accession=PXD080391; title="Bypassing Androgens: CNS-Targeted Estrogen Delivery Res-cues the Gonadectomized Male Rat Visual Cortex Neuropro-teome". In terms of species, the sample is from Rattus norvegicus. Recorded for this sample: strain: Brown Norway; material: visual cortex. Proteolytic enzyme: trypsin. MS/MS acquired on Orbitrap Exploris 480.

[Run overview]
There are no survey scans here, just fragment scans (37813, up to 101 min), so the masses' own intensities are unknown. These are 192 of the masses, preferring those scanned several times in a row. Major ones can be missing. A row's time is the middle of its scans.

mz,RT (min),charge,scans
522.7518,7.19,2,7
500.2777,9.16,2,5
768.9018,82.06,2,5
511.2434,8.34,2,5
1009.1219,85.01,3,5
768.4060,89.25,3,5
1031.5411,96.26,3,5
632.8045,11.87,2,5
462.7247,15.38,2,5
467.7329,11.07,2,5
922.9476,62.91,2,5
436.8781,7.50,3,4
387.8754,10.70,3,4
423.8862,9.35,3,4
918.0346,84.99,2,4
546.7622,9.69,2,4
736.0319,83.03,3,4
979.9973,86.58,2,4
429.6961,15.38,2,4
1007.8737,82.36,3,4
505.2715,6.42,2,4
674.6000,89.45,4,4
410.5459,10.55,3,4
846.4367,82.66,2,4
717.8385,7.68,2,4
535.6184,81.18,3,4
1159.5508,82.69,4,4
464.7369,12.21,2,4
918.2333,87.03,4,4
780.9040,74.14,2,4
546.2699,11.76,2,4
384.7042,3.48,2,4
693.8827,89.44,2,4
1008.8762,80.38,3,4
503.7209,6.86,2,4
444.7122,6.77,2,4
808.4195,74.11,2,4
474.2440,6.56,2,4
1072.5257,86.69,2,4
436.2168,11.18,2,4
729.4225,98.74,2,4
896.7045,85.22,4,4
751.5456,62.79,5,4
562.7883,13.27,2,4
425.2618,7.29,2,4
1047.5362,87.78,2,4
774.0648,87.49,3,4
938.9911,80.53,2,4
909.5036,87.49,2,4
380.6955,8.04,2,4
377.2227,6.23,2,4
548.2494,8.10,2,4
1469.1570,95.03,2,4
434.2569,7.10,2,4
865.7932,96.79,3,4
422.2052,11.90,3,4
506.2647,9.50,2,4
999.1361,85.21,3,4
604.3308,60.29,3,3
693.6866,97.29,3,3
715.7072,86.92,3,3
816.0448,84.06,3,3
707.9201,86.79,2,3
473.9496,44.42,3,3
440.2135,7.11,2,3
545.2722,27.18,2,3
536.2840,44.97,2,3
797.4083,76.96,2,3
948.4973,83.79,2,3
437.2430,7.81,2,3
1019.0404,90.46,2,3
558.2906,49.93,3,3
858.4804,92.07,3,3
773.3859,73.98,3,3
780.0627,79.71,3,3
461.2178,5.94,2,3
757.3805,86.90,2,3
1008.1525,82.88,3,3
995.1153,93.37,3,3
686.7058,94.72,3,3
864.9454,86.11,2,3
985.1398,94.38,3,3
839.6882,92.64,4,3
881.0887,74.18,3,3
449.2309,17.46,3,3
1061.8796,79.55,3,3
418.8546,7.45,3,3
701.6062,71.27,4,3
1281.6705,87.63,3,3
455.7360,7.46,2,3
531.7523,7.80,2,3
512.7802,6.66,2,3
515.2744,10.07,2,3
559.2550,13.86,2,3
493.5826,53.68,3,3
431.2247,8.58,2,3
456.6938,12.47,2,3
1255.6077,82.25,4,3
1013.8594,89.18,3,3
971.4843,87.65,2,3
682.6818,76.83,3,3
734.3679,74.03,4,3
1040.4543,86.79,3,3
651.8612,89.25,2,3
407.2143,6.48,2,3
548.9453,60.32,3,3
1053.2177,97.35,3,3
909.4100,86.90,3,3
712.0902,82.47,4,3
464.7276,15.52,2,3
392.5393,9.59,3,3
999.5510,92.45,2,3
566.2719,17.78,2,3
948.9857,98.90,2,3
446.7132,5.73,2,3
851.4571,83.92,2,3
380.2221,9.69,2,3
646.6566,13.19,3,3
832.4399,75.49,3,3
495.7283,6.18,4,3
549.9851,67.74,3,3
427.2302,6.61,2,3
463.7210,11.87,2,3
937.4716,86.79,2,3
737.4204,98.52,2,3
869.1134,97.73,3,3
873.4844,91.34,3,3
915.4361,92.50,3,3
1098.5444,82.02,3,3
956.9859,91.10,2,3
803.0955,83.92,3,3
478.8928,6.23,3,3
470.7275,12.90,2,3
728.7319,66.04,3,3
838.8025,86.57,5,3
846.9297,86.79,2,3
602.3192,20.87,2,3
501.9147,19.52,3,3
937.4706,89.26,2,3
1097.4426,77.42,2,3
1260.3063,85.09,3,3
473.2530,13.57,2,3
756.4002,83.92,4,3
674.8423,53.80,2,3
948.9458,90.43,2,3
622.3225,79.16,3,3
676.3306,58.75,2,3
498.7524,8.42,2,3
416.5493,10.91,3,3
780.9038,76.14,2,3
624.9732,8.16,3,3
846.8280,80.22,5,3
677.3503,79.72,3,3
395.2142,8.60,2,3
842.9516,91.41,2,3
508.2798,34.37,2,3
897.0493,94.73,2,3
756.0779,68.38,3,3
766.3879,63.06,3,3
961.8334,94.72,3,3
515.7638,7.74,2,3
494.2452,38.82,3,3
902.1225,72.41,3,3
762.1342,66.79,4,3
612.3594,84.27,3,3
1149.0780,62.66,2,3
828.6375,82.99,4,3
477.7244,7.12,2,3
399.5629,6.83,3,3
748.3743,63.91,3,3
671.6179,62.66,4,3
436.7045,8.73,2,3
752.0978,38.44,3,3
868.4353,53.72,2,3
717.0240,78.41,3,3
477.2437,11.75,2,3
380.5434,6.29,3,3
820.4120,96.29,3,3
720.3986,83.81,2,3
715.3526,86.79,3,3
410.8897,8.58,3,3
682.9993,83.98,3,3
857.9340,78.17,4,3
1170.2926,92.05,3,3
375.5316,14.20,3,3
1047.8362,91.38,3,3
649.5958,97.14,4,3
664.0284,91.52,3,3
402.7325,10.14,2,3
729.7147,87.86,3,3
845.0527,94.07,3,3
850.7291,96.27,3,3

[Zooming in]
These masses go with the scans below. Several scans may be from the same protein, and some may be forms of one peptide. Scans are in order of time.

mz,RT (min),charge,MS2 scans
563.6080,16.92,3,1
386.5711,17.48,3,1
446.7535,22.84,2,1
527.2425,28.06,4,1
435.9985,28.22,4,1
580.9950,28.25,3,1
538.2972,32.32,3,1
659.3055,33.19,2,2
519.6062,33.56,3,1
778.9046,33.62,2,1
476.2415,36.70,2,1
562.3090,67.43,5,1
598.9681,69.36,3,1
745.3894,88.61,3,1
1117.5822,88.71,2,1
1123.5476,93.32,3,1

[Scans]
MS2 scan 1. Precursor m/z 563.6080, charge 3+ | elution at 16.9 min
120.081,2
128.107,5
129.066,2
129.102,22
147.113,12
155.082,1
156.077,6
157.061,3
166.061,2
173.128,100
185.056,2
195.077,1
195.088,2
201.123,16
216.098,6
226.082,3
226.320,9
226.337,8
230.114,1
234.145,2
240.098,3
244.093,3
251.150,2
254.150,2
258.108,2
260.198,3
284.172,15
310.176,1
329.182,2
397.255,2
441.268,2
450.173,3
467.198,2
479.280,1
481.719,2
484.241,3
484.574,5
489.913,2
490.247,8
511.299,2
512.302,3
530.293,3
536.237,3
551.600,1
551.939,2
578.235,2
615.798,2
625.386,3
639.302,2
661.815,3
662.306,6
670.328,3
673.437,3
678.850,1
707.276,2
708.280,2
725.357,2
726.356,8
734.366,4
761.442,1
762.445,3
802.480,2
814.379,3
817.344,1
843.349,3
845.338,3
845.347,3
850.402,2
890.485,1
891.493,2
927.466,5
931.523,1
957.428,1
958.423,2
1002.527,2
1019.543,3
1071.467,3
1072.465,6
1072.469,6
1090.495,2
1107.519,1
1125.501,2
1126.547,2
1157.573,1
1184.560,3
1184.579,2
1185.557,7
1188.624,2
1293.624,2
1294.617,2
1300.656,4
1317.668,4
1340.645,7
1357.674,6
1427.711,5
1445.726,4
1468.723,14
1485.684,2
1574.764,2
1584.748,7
Identified fragments:
147.113 y1 +K
260.198 y2 +I
673.437 y5 +KRE
802.480 y6 +E
931.523 y7 +E
530.293 y8(2+) +Q
1188.624 y9 +E
1317.668 y10 +E
1445.726 y11 +Q
1574.764 y12 +E
244.093 b2 +NE
129.102 y1-18
1427.711 y11-18
226.082 b2-18
216.098 a2
Best match: NEQEEQEEKREIK
Confidence in the match: strong, 90%
Further peaks fit a co-eluting peptide: TVQGSGHQEHINIHK, 3+, precursor 562.29. Ions: b2 201.123, y2 284.172, b3 329.182, y3 397.255, y4 511.299, y6 761.442, y7 890.485

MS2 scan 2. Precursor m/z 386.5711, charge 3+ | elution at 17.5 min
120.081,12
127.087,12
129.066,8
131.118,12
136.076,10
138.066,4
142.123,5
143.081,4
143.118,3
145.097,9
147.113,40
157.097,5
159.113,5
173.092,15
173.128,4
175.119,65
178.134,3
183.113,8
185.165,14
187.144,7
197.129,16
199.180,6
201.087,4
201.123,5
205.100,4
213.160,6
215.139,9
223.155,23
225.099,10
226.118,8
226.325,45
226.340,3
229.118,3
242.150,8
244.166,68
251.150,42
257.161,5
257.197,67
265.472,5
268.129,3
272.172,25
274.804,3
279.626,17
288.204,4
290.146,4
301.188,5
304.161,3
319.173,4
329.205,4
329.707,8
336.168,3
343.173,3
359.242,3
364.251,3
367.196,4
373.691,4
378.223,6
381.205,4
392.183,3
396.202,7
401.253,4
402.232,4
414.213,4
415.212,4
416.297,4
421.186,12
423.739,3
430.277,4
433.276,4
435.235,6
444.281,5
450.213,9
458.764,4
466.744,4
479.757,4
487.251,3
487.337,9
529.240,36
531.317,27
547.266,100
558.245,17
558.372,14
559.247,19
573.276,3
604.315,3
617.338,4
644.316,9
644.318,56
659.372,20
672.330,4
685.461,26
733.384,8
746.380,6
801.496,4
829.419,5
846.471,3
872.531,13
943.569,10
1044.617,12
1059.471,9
Identified fragments:
147.113 y1 +K
416.297 y3 +IR
487.337 y4 +A
558.372 y5 +A
801.496 y7 +DK
401.253 y7(2+)
872.531 y8 +A
943.569 y9 +A
1044.617 y10 +T
215.139 b2 +LT
197.129 b2-18
187.144 a2
Best match: LTAADKAAIRK
Confidence in the match: strong, 90%

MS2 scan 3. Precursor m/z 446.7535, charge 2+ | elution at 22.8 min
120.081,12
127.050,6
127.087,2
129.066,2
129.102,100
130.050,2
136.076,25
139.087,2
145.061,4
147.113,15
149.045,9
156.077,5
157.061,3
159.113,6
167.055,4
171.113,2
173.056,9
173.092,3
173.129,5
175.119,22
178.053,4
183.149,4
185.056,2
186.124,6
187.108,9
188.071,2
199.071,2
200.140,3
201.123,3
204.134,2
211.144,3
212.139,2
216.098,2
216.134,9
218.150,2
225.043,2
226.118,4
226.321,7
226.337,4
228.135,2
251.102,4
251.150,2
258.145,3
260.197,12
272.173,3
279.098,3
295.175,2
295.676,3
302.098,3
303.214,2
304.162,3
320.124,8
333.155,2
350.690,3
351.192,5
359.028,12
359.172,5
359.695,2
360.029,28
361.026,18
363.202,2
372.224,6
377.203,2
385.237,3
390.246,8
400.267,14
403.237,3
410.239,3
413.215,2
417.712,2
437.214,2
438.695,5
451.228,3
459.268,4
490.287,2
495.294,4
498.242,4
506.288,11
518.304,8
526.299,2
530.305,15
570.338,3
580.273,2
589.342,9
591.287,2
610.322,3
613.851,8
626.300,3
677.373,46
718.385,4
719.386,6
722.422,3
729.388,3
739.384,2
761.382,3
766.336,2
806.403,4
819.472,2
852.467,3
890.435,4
Identified fragments:
175.119 y1 +R
459.268 y4 +NLG
530.305 y5 +A
677.373 y6 +F
403.237 y7(2+) +K
216.134 b2 +SK
363.202 b3 +F
718.385 b7
359.695 b7(2+)
350.690 b7-18(2+)
120.081 immonium F
Best match: SKFANLGR
Confidence in the match: very strong, 99%
Further peaks fit a co-eluting peptide: M[+15.9949]KPILLQGHER, 3+, precursor 446.58. Ions: y2 304.162, y4 498.242, y5 626.300, y6 739.384, y7 852.467

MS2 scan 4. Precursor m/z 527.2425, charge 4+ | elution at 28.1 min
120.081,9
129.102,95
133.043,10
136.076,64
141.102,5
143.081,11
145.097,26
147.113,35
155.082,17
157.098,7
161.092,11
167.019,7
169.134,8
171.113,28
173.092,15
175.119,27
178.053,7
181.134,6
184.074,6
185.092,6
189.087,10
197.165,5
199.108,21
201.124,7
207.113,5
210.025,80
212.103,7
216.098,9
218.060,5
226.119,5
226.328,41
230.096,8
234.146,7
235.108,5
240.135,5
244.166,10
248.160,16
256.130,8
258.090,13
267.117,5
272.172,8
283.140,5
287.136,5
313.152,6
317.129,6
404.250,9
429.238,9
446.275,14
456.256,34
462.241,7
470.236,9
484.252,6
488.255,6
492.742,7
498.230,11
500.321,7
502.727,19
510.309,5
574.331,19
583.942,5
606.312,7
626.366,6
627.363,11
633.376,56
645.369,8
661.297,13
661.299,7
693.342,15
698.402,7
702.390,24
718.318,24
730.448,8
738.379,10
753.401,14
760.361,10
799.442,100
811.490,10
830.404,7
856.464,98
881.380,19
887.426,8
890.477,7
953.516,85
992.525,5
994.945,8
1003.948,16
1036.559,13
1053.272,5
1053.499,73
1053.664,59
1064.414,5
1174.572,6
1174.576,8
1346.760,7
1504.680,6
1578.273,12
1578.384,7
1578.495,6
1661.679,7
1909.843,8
Identified fragments:
147.113 y1 +K
248.160 y2 +T
404.250 y4 +GV
606.312 y6 +SD
693.342 y7 +S
830.404 y8 +H
1174.572 y12
583.942 y17(3+)
1909.843 y18 +C[+57.0215]
1003.948 y19(2+) +P
129.102 y1-18
994.945 y19-18(2+)
169.134 a2
133.043 immonium C(cam)
136.076 immonium Y
Best match: VPC[+57.0215]STSYHSSGLHSSDGVTK
Confidence in the match: strong, 90%
Further peaks fit a co-eluting peptide: TPGPGAQSALR, 2+, precursor 527.79. Ions: y1 175.119, b2 199.108, b3 256.130, y4 446.275, y5 574.331, y6 645.369, y7 702.390, y8 799.442, y9 856.464, y10 953.516

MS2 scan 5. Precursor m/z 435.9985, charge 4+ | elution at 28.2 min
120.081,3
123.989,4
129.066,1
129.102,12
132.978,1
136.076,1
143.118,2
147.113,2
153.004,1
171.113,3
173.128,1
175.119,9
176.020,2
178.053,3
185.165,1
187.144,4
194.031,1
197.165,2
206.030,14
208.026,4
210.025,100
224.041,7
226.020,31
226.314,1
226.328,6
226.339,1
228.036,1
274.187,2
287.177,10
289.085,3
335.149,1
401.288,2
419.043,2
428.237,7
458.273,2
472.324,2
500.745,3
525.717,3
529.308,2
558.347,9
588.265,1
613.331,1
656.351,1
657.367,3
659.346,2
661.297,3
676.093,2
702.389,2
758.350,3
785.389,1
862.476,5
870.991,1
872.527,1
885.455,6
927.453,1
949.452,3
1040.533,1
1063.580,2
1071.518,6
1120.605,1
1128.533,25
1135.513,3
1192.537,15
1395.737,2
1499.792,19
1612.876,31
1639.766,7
Identified fragments:
175.119 y1 +R
287.177 y4(2+) +LRE
702.389 y5 +E
1499.792 y12
1612.876 y13 +L
1395.737 y11-17
870.991 precursor(2+)
Best match: KLSQRPTVEELRER
Confidence in the match: strong, 90%
Further peaks fit a co-eluting peptide: LGADM[+15.9949]EDLRNR, 3+, precursor 435.88. Ions: b2 171.113, y4 558.347, y7 949.452, y9 1135.513, y10 1192.537

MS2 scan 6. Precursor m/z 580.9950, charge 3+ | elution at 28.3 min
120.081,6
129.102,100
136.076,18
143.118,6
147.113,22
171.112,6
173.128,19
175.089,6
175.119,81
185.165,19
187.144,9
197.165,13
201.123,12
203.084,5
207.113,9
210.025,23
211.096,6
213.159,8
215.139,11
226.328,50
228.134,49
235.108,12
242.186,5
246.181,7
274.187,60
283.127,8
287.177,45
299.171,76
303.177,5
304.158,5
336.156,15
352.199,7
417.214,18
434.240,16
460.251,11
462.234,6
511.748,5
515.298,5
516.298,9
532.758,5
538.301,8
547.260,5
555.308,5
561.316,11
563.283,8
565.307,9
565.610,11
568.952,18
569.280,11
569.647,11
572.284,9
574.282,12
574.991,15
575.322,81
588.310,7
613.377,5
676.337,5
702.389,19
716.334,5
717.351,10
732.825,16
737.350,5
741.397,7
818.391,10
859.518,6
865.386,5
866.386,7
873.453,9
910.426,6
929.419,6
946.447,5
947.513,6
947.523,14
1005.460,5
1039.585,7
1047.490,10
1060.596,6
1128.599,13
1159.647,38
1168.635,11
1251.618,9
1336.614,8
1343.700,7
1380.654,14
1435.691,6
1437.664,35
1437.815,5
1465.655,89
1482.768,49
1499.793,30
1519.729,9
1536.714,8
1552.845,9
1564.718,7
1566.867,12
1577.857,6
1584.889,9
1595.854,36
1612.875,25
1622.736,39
Same neutral mass as scan 5, in a different charge state and at about the same time. Recurring here: scan 5's y1, y4(2+), y5, y12 and y13.
Identified fragments:
175.119 y1 +R
304.158 y2 +E
287.177 y4(2+) +LR
702.389 y5 +E
1128.599 y9
1499.793 y12 +SQR
1612.875 y13 +L
538.301 y13(3+)
242.186 b2 +KL
613.377 b5 +SQR
1039.585 b9
1168.635 b10 +E
1437.815 b12 +LR
1566.867 b13 +E
1482.768 y12-17
741.397 y12-18(2+)
1595.854 y13-17
574.991 precursor-18(3+)
575.322 precursor-17(3+)
Best match: KLSQRPTVEELRER
Confidence in the match: very strong, 99%

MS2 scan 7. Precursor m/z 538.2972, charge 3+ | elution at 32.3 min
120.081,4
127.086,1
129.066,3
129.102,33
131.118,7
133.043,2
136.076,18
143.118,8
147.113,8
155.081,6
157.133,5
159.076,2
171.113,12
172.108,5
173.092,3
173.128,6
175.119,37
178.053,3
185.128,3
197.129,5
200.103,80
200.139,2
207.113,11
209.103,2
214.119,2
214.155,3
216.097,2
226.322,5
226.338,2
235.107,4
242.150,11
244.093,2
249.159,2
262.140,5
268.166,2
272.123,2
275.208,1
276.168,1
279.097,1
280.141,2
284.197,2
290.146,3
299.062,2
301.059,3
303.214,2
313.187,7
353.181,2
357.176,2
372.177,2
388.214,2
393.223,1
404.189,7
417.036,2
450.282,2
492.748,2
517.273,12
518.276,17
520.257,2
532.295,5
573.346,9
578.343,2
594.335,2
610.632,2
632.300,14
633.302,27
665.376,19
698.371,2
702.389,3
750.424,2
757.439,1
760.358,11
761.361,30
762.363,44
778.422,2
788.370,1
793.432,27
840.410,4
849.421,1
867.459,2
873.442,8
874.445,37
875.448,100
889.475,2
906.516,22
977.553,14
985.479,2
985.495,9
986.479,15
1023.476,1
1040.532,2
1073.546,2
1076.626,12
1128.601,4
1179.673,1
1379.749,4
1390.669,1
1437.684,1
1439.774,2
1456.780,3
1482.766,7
Against scan 6, the neutral mass is about 128.09 Da lighter. Shared peaks include that scan's y1, y5 and y9. Shifted by that mass: scan 6's b10 to 1040.532 (b9 here).
Identified fragments:
175.119 y1 +R
573.346 y4 +LRE
702.389 y5 +E
1128.601 y9
1040.532 b9
698.371 y11-17(2+)
1482.766 y12-17
665.376 b6-18
173.128 a2
532.295 precursor-18(3+)
Best match: LSQRPTVEELRER
Confidence in the match: strong, 90%

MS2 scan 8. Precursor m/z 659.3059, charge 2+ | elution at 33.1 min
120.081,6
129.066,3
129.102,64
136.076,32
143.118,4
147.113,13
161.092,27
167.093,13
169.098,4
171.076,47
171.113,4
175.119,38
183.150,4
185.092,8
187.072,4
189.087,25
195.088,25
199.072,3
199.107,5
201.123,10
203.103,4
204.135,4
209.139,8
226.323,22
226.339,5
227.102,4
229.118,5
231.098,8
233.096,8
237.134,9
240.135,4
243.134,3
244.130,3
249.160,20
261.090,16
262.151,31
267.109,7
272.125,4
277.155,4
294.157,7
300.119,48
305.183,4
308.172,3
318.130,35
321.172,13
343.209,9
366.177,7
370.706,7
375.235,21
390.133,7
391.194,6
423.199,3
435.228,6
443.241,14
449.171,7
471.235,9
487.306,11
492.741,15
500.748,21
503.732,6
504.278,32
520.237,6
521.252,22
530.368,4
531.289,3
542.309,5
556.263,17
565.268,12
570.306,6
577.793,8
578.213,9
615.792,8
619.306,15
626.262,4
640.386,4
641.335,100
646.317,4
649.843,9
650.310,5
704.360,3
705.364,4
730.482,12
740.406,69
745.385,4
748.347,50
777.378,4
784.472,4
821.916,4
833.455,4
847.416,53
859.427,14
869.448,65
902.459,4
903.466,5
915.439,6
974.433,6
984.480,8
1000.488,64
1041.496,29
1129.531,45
Identified fragments:
175.119 y1 +R
262.151 y2 +S
375.235 y3 +L
504.278 y4 +E
641.335 y5 +H
321.172 y5(2+)
740.406 y6 +V
370.706 y6(2+)
869.448 y7 +E
435.228 y7(2+)
1000.488 y8 +M
500.748 y8(2+)
1129.531 y9 +E
565.268 y9(2+)
615.792 y10(2+) +T
189.087 b2 +ST
318.130 b3 +E
449.171 b4 +M
578.213 b5 +E
556.263 y9-18(2+)
171.076 b2-18
300.119 b3-18
161.092 a2
650.310 precursor-18(2+)
201.123 LS internal
203.103 TE-28 internal
209.139 VH-28 internal
229.118 EV internal
231.098 TE internal
233.096 EM-28 internal
237.134 VH internal
243.134 EL internal
261.090 EM internal
267.109 HE internal
366.177 EVH internal
390.133 EME internal
Best match: STEMEVHELSR
Confidence in the match: very strong, 99%

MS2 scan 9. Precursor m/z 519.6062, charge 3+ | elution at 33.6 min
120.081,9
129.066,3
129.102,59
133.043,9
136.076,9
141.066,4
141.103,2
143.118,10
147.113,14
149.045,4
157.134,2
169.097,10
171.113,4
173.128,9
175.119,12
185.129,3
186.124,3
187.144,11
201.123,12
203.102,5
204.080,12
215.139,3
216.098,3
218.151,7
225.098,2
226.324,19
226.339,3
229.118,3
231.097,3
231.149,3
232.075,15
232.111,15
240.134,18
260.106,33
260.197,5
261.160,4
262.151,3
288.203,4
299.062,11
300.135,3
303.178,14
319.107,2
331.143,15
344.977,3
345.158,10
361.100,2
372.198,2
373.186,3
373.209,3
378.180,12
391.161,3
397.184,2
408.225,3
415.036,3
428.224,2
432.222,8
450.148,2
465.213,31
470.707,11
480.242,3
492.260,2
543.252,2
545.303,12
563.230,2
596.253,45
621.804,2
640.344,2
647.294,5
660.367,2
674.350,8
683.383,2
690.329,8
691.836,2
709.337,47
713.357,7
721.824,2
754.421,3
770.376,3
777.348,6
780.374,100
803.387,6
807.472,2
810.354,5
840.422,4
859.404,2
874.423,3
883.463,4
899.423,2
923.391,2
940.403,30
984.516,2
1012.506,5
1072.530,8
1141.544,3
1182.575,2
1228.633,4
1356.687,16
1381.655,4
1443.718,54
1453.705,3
Identified fragments:
175.119 y1 +R
303.178 y2 +Q
432.222 y3 +E
545.303 y4 +L
674.350 y5 +E
803.387 y6 +E
874.423 y7 +A
1072.530 y9 +PT
1228.633 y10 +R
1356.687 y11 +Q
1443.718 y12 +S
201.123 b2 +LS
683.383 b6
754.421 b7 +A
883.463 b8 +E
1012.506 b9 +E
713.357 y12-18(2+)
173.128 a2
984.516 a9
372.198 SQR internal
Best match: LSQRPTAEELEQR
Confidence in the match: very strong, 99%
Further peaks fit a co-eluting peptide: VC[+57.0215]ALMSC[+57.0215]AK, 2+, precursor 520.24. Ions: y1 147.113, y2 218.151, b2 260.106, b3 331.143, y3 378.180, y4 465.213, y5 596.253, y6 709.337, y7 780.374, y8 940.403

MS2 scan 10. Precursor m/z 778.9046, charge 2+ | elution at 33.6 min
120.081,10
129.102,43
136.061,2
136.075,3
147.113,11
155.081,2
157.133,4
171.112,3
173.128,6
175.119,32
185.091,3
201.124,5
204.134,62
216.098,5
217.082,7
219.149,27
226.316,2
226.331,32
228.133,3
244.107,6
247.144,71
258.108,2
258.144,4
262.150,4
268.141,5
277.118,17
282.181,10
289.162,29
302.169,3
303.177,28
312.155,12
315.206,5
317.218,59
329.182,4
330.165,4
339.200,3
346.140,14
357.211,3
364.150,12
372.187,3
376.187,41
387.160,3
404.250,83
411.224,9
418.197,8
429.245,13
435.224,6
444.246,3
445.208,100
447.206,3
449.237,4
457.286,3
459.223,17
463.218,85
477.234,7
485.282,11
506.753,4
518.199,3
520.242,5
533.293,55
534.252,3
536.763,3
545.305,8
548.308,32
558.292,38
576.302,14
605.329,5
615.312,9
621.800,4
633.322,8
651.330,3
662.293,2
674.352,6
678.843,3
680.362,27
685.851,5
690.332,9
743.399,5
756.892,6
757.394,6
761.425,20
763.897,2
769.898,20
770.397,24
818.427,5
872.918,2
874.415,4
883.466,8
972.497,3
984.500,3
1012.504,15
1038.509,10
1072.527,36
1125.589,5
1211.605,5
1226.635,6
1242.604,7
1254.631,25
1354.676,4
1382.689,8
Same neutral mass as scan 9, in a different charge state and at about the same time. The peaks in common include that scan's b2, b8, b9, y1, y2, y4, y5 and y9.
Identified fragments:
175.119 y1 +R
303.177 y2 +Q
545.305 y4 +LE
674.352 y5 +E
1072.527 y9
536.763 y9(2+)
678.843 y11(2+) +QR
201.124 b2 +LS
329.182 b3 +Q
485.282 b4 +R
883.466 b8
1012.504 b9 +E
506.753 b9(2+)
1125.589 b10 +L
1254.631 b11 +E
1382.689 b12 +Q
1211.605 y10-17
312.155 b3-17
173.128 a2
457.286 a4
1226.635 a11
769.898 precursor-18(2+)
770.397 precursor-17(2+)
Best match: LSQRPTAEELEQR
Confidence in the match: very strong, 99%

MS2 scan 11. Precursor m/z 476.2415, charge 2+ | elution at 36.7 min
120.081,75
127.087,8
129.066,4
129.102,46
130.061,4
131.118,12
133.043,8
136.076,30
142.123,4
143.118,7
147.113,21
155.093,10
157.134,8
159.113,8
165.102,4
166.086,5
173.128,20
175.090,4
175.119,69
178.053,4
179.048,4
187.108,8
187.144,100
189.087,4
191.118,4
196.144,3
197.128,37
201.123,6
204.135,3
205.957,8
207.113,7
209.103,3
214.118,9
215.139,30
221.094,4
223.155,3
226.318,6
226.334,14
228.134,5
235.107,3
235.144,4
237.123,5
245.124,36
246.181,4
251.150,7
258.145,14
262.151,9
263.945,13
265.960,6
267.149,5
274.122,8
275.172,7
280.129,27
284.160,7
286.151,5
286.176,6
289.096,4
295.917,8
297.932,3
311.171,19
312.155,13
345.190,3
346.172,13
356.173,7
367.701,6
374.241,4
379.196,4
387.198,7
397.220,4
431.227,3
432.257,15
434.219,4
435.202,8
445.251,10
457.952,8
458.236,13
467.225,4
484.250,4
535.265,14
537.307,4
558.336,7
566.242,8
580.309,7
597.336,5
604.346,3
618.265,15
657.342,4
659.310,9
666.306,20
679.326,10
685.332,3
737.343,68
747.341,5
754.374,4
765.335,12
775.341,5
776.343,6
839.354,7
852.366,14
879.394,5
Identified fragments:
175.119 y1 +R
434.219 y3 +MQ
535.265 y4 +T
666.306 y5 +M
737.343 y6 +A
215.139 b2 +TL
286.176 b3 +A
286.151 y2-17
197.128 b2-18
187.144 a2
Best match: TLAMTMQR
Confidence in the match: very strong, 98%

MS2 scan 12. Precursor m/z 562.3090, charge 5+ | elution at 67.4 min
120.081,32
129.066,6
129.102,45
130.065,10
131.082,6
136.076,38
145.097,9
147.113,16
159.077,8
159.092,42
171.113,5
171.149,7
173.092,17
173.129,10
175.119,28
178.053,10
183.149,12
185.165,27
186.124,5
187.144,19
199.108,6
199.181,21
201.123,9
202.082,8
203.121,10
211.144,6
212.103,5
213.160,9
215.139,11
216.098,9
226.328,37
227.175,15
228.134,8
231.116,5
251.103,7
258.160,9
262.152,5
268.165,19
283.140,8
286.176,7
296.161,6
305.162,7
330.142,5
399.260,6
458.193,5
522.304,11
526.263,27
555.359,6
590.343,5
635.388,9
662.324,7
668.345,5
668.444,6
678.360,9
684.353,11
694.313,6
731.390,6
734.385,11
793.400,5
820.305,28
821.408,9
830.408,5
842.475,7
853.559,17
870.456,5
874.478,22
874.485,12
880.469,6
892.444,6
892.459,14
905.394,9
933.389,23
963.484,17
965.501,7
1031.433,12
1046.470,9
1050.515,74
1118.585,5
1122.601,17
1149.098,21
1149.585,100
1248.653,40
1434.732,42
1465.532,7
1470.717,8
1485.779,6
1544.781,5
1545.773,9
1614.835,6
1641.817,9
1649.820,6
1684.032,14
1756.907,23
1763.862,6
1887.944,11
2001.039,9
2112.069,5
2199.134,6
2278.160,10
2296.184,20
Identified fragments:
175.119 y1 +R
853.559 y6
1614.835 y13
1756.907 y15 +AA
1887.944 y16 +M
2001.039 y17 +L
2199.134 y19 +PT
2296.184 y20 +P
173.092 b2 +AT
286.176 b3 +L
399.260 b4 +L
590.343 y9-17(2+)
2278.160 y20-18
268.165 b3-18
145.097 a2
Best match: ATLLLPPTLMAASSEDDIDRRPIRR
Confidence in the match: strong, 90%

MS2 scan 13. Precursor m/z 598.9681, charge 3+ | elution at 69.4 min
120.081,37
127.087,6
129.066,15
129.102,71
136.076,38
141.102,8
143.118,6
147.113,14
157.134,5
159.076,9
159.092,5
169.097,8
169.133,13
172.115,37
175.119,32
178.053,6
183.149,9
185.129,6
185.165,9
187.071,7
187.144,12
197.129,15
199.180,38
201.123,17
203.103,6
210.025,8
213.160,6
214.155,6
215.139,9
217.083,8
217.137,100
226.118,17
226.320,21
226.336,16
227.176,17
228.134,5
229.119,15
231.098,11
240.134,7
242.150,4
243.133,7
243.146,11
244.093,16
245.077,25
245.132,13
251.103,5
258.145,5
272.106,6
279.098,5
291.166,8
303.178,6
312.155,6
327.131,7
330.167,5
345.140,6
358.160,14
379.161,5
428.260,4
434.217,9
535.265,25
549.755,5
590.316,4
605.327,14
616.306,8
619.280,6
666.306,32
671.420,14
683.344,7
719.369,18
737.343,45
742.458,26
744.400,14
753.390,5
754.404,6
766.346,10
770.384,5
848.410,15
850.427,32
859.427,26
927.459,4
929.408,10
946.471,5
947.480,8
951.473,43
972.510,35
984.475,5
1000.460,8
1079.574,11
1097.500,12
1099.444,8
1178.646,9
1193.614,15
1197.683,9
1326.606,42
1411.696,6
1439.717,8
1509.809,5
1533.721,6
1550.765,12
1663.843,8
Relative to scan 11, this peptide measures about 843.41 Da heavier. Shared peaks include scan 11's y1, y3, y4, y5 and y6.
Identified fragments:
175.119 y1 +R
303.178 y2 +Q
434.217 y3 +M
535.265 y4 +T
666.306 y5 +M
737.343 y6 +A
850.427 y7 +L
951.473 y8 +T
1079.574 y9 +K
1193.614 y10 +N
1550.765 y13 +DEL
1663.843 y14 +I
245.132 b2 +MI
927.459 b8-18
217.137 a2
358.160 IDE internal
Best match: MIDELNKTLAMTMQR
Confidence in the match: very strong, 99%

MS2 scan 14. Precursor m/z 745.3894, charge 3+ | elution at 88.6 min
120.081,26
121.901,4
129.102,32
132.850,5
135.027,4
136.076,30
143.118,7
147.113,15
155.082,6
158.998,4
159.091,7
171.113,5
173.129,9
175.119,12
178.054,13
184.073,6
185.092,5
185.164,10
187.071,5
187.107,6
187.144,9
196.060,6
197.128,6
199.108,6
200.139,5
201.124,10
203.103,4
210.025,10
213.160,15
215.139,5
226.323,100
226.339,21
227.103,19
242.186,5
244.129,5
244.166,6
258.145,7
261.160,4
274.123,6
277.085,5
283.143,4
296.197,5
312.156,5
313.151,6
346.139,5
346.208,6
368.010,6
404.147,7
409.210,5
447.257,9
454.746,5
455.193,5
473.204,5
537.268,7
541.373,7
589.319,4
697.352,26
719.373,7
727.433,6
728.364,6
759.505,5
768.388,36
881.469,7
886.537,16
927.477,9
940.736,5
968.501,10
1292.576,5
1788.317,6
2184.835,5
Identified fragments:
147.113 y1 +K
346.208 y3 +AQ
447.257 y4 +T
697.352 y6 +SY
768.388 y7 +A
881.469 y8 +L
968.501 y9 +S
213.160 b2 +VL
927.477 b9
129.102 y1-18
258.145 y2-17
185.164 a2
537.268 PVGGPE internal
136.076 immonium Y
Best match: VLIC[+57.0215]MPVGGPELSLASYTAQK
Confidence in the match: strong, 90%

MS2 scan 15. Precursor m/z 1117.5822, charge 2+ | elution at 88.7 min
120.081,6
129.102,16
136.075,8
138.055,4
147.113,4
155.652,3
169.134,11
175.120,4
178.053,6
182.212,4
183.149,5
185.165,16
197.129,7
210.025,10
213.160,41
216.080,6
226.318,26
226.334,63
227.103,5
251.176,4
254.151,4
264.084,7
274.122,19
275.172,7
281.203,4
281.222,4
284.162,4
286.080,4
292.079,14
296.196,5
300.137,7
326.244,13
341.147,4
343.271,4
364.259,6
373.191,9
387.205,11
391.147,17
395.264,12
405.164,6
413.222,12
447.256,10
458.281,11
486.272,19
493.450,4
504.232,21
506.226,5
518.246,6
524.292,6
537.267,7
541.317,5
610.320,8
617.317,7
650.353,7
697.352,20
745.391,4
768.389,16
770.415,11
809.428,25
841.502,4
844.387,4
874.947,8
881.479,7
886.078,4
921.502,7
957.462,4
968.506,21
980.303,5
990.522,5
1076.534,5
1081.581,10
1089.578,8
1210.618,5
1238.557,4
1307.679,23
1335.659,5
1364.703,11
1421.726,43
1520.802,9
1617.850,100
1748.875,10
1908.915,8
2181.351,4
Same neutral mass as scan 14, in a different charge state and at about the same time. Recurring here: scan 14's b2, y1, y4, y6, y7, y8 and y9.
Identified fragments:
147.113 y1 +K
275.172 y2 +Q
447.256 y4 +TA
610.320 y5 +Y
697.352 y6 +S
768.389 y7 +A
881.479 y8 +L
968.506 y9 +S
1081.581 y10 +L
1307.679 y12 +PE
1364.703 y13 +G
1421.726 y14 +G
1520.802 y15 +V
1617.850 y16 +P
809.428 y16(2+)
1748.875 y17 +M
874.947 y17(2+)
1908.915 y18 +C[+57.0215]
213.160 b2 +VL
326.244 b3 +I
486.272 b4 +C[+57.0215]
617.317 b5 +M
129.102 y1-18
185.165 a2
458.281 a4
169.134 PV-28 internal
197.129 PV internal
227.103 PE internal
254.151 PVG internal
264.084 C[+57.0215]M-28 internal
274.122 IC[+57.0215] internal
292.079 C[+57.0215]M internal
341.147 GGPE internal
387.205 LIC[+57.0215] internal
405.164 IC[+57.0215]M internal
518.246 LIC[+57.0215]M internal
537.267 PVGGPE internal
136.075 immonium Y
Best match: VLIC[+57.0215]MPVGGPELSLASYTAQK
Confidence in the match: very strong, 99%

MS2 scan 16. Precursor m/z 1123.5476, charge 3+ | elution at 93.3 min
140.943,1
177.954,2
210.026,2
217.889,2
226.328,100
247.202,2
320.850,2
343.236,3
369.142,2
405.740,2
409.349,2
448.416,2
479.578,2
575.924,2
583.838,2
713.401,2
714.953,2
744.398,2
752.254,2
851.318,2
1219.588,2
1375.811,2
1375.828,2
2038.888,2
Identified fragments:
343.236 y3 +PVK
713.401 y6 +PC[+57.0215]L
1375.811 y13
752.254 b6
851.318 b7 +V
Best match: DPC[+57.0215]SYEVLQASDIMDGPDPGAPVKLPC[+57.0215]LPVK
Confidence in the match: weak, 60%

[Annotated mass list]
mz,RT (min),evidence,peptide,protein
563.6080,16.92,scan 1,NEQEEQEEKREIK,Phactr1
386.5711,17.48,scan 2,LTAADKAAIRK,Phactr1
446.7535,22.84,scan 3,SKFANLGR,Phactr1
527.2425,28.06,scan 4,VPC[+57.0215]STSYHSSGLHSSDGVTK,Phactr1
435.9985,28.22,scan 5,KLSQRPTVEELRER,Phactr1
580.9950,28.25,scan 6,KLSQRPTVEELRER,Phactr1
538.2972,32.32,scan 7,LSQRPTVEELRER,Phactr1
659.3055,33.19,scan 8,STEMEVHELSR,Phactr1
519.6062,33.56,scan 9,LSQRPTAEELEQR,Phactr1
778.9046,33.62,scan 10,LSQRPTAEELEQR,Phactr1
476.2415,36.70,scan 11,TLAMTMQR,Phactr1
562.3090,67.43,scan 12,ATLLLPPTLMAASSEDDIDRRPIRR,Phactr1
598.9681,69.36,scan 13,MIDELNKTLAMTMQR,Phactr1
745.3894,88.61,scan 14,VLIC[+57.0215]MPVGGPELSLASYTAQK,a variant or close relative of Phactr1
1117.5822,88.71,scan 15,VLIC[+57.0215]MPVGGPELSLASYTAQK,a variant or close relative of Phactr1
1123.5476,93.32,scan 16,DPC[+57.0215]SYEVLQASDIMDGPDPGAPVKLPC[+57.0215]LPVK (uncertain),"Phactr1, if the peptide is right"

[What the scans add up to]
- Scans 1, 2, 3, 4, 5, 6, 7, 8, 9, 10, 11, 12, 13, 14 and 15: 12 peptides of Phosphatase and actin regulator 1 (Phactr1, P62024) or of its close relatives. Scan 16 may belong here too.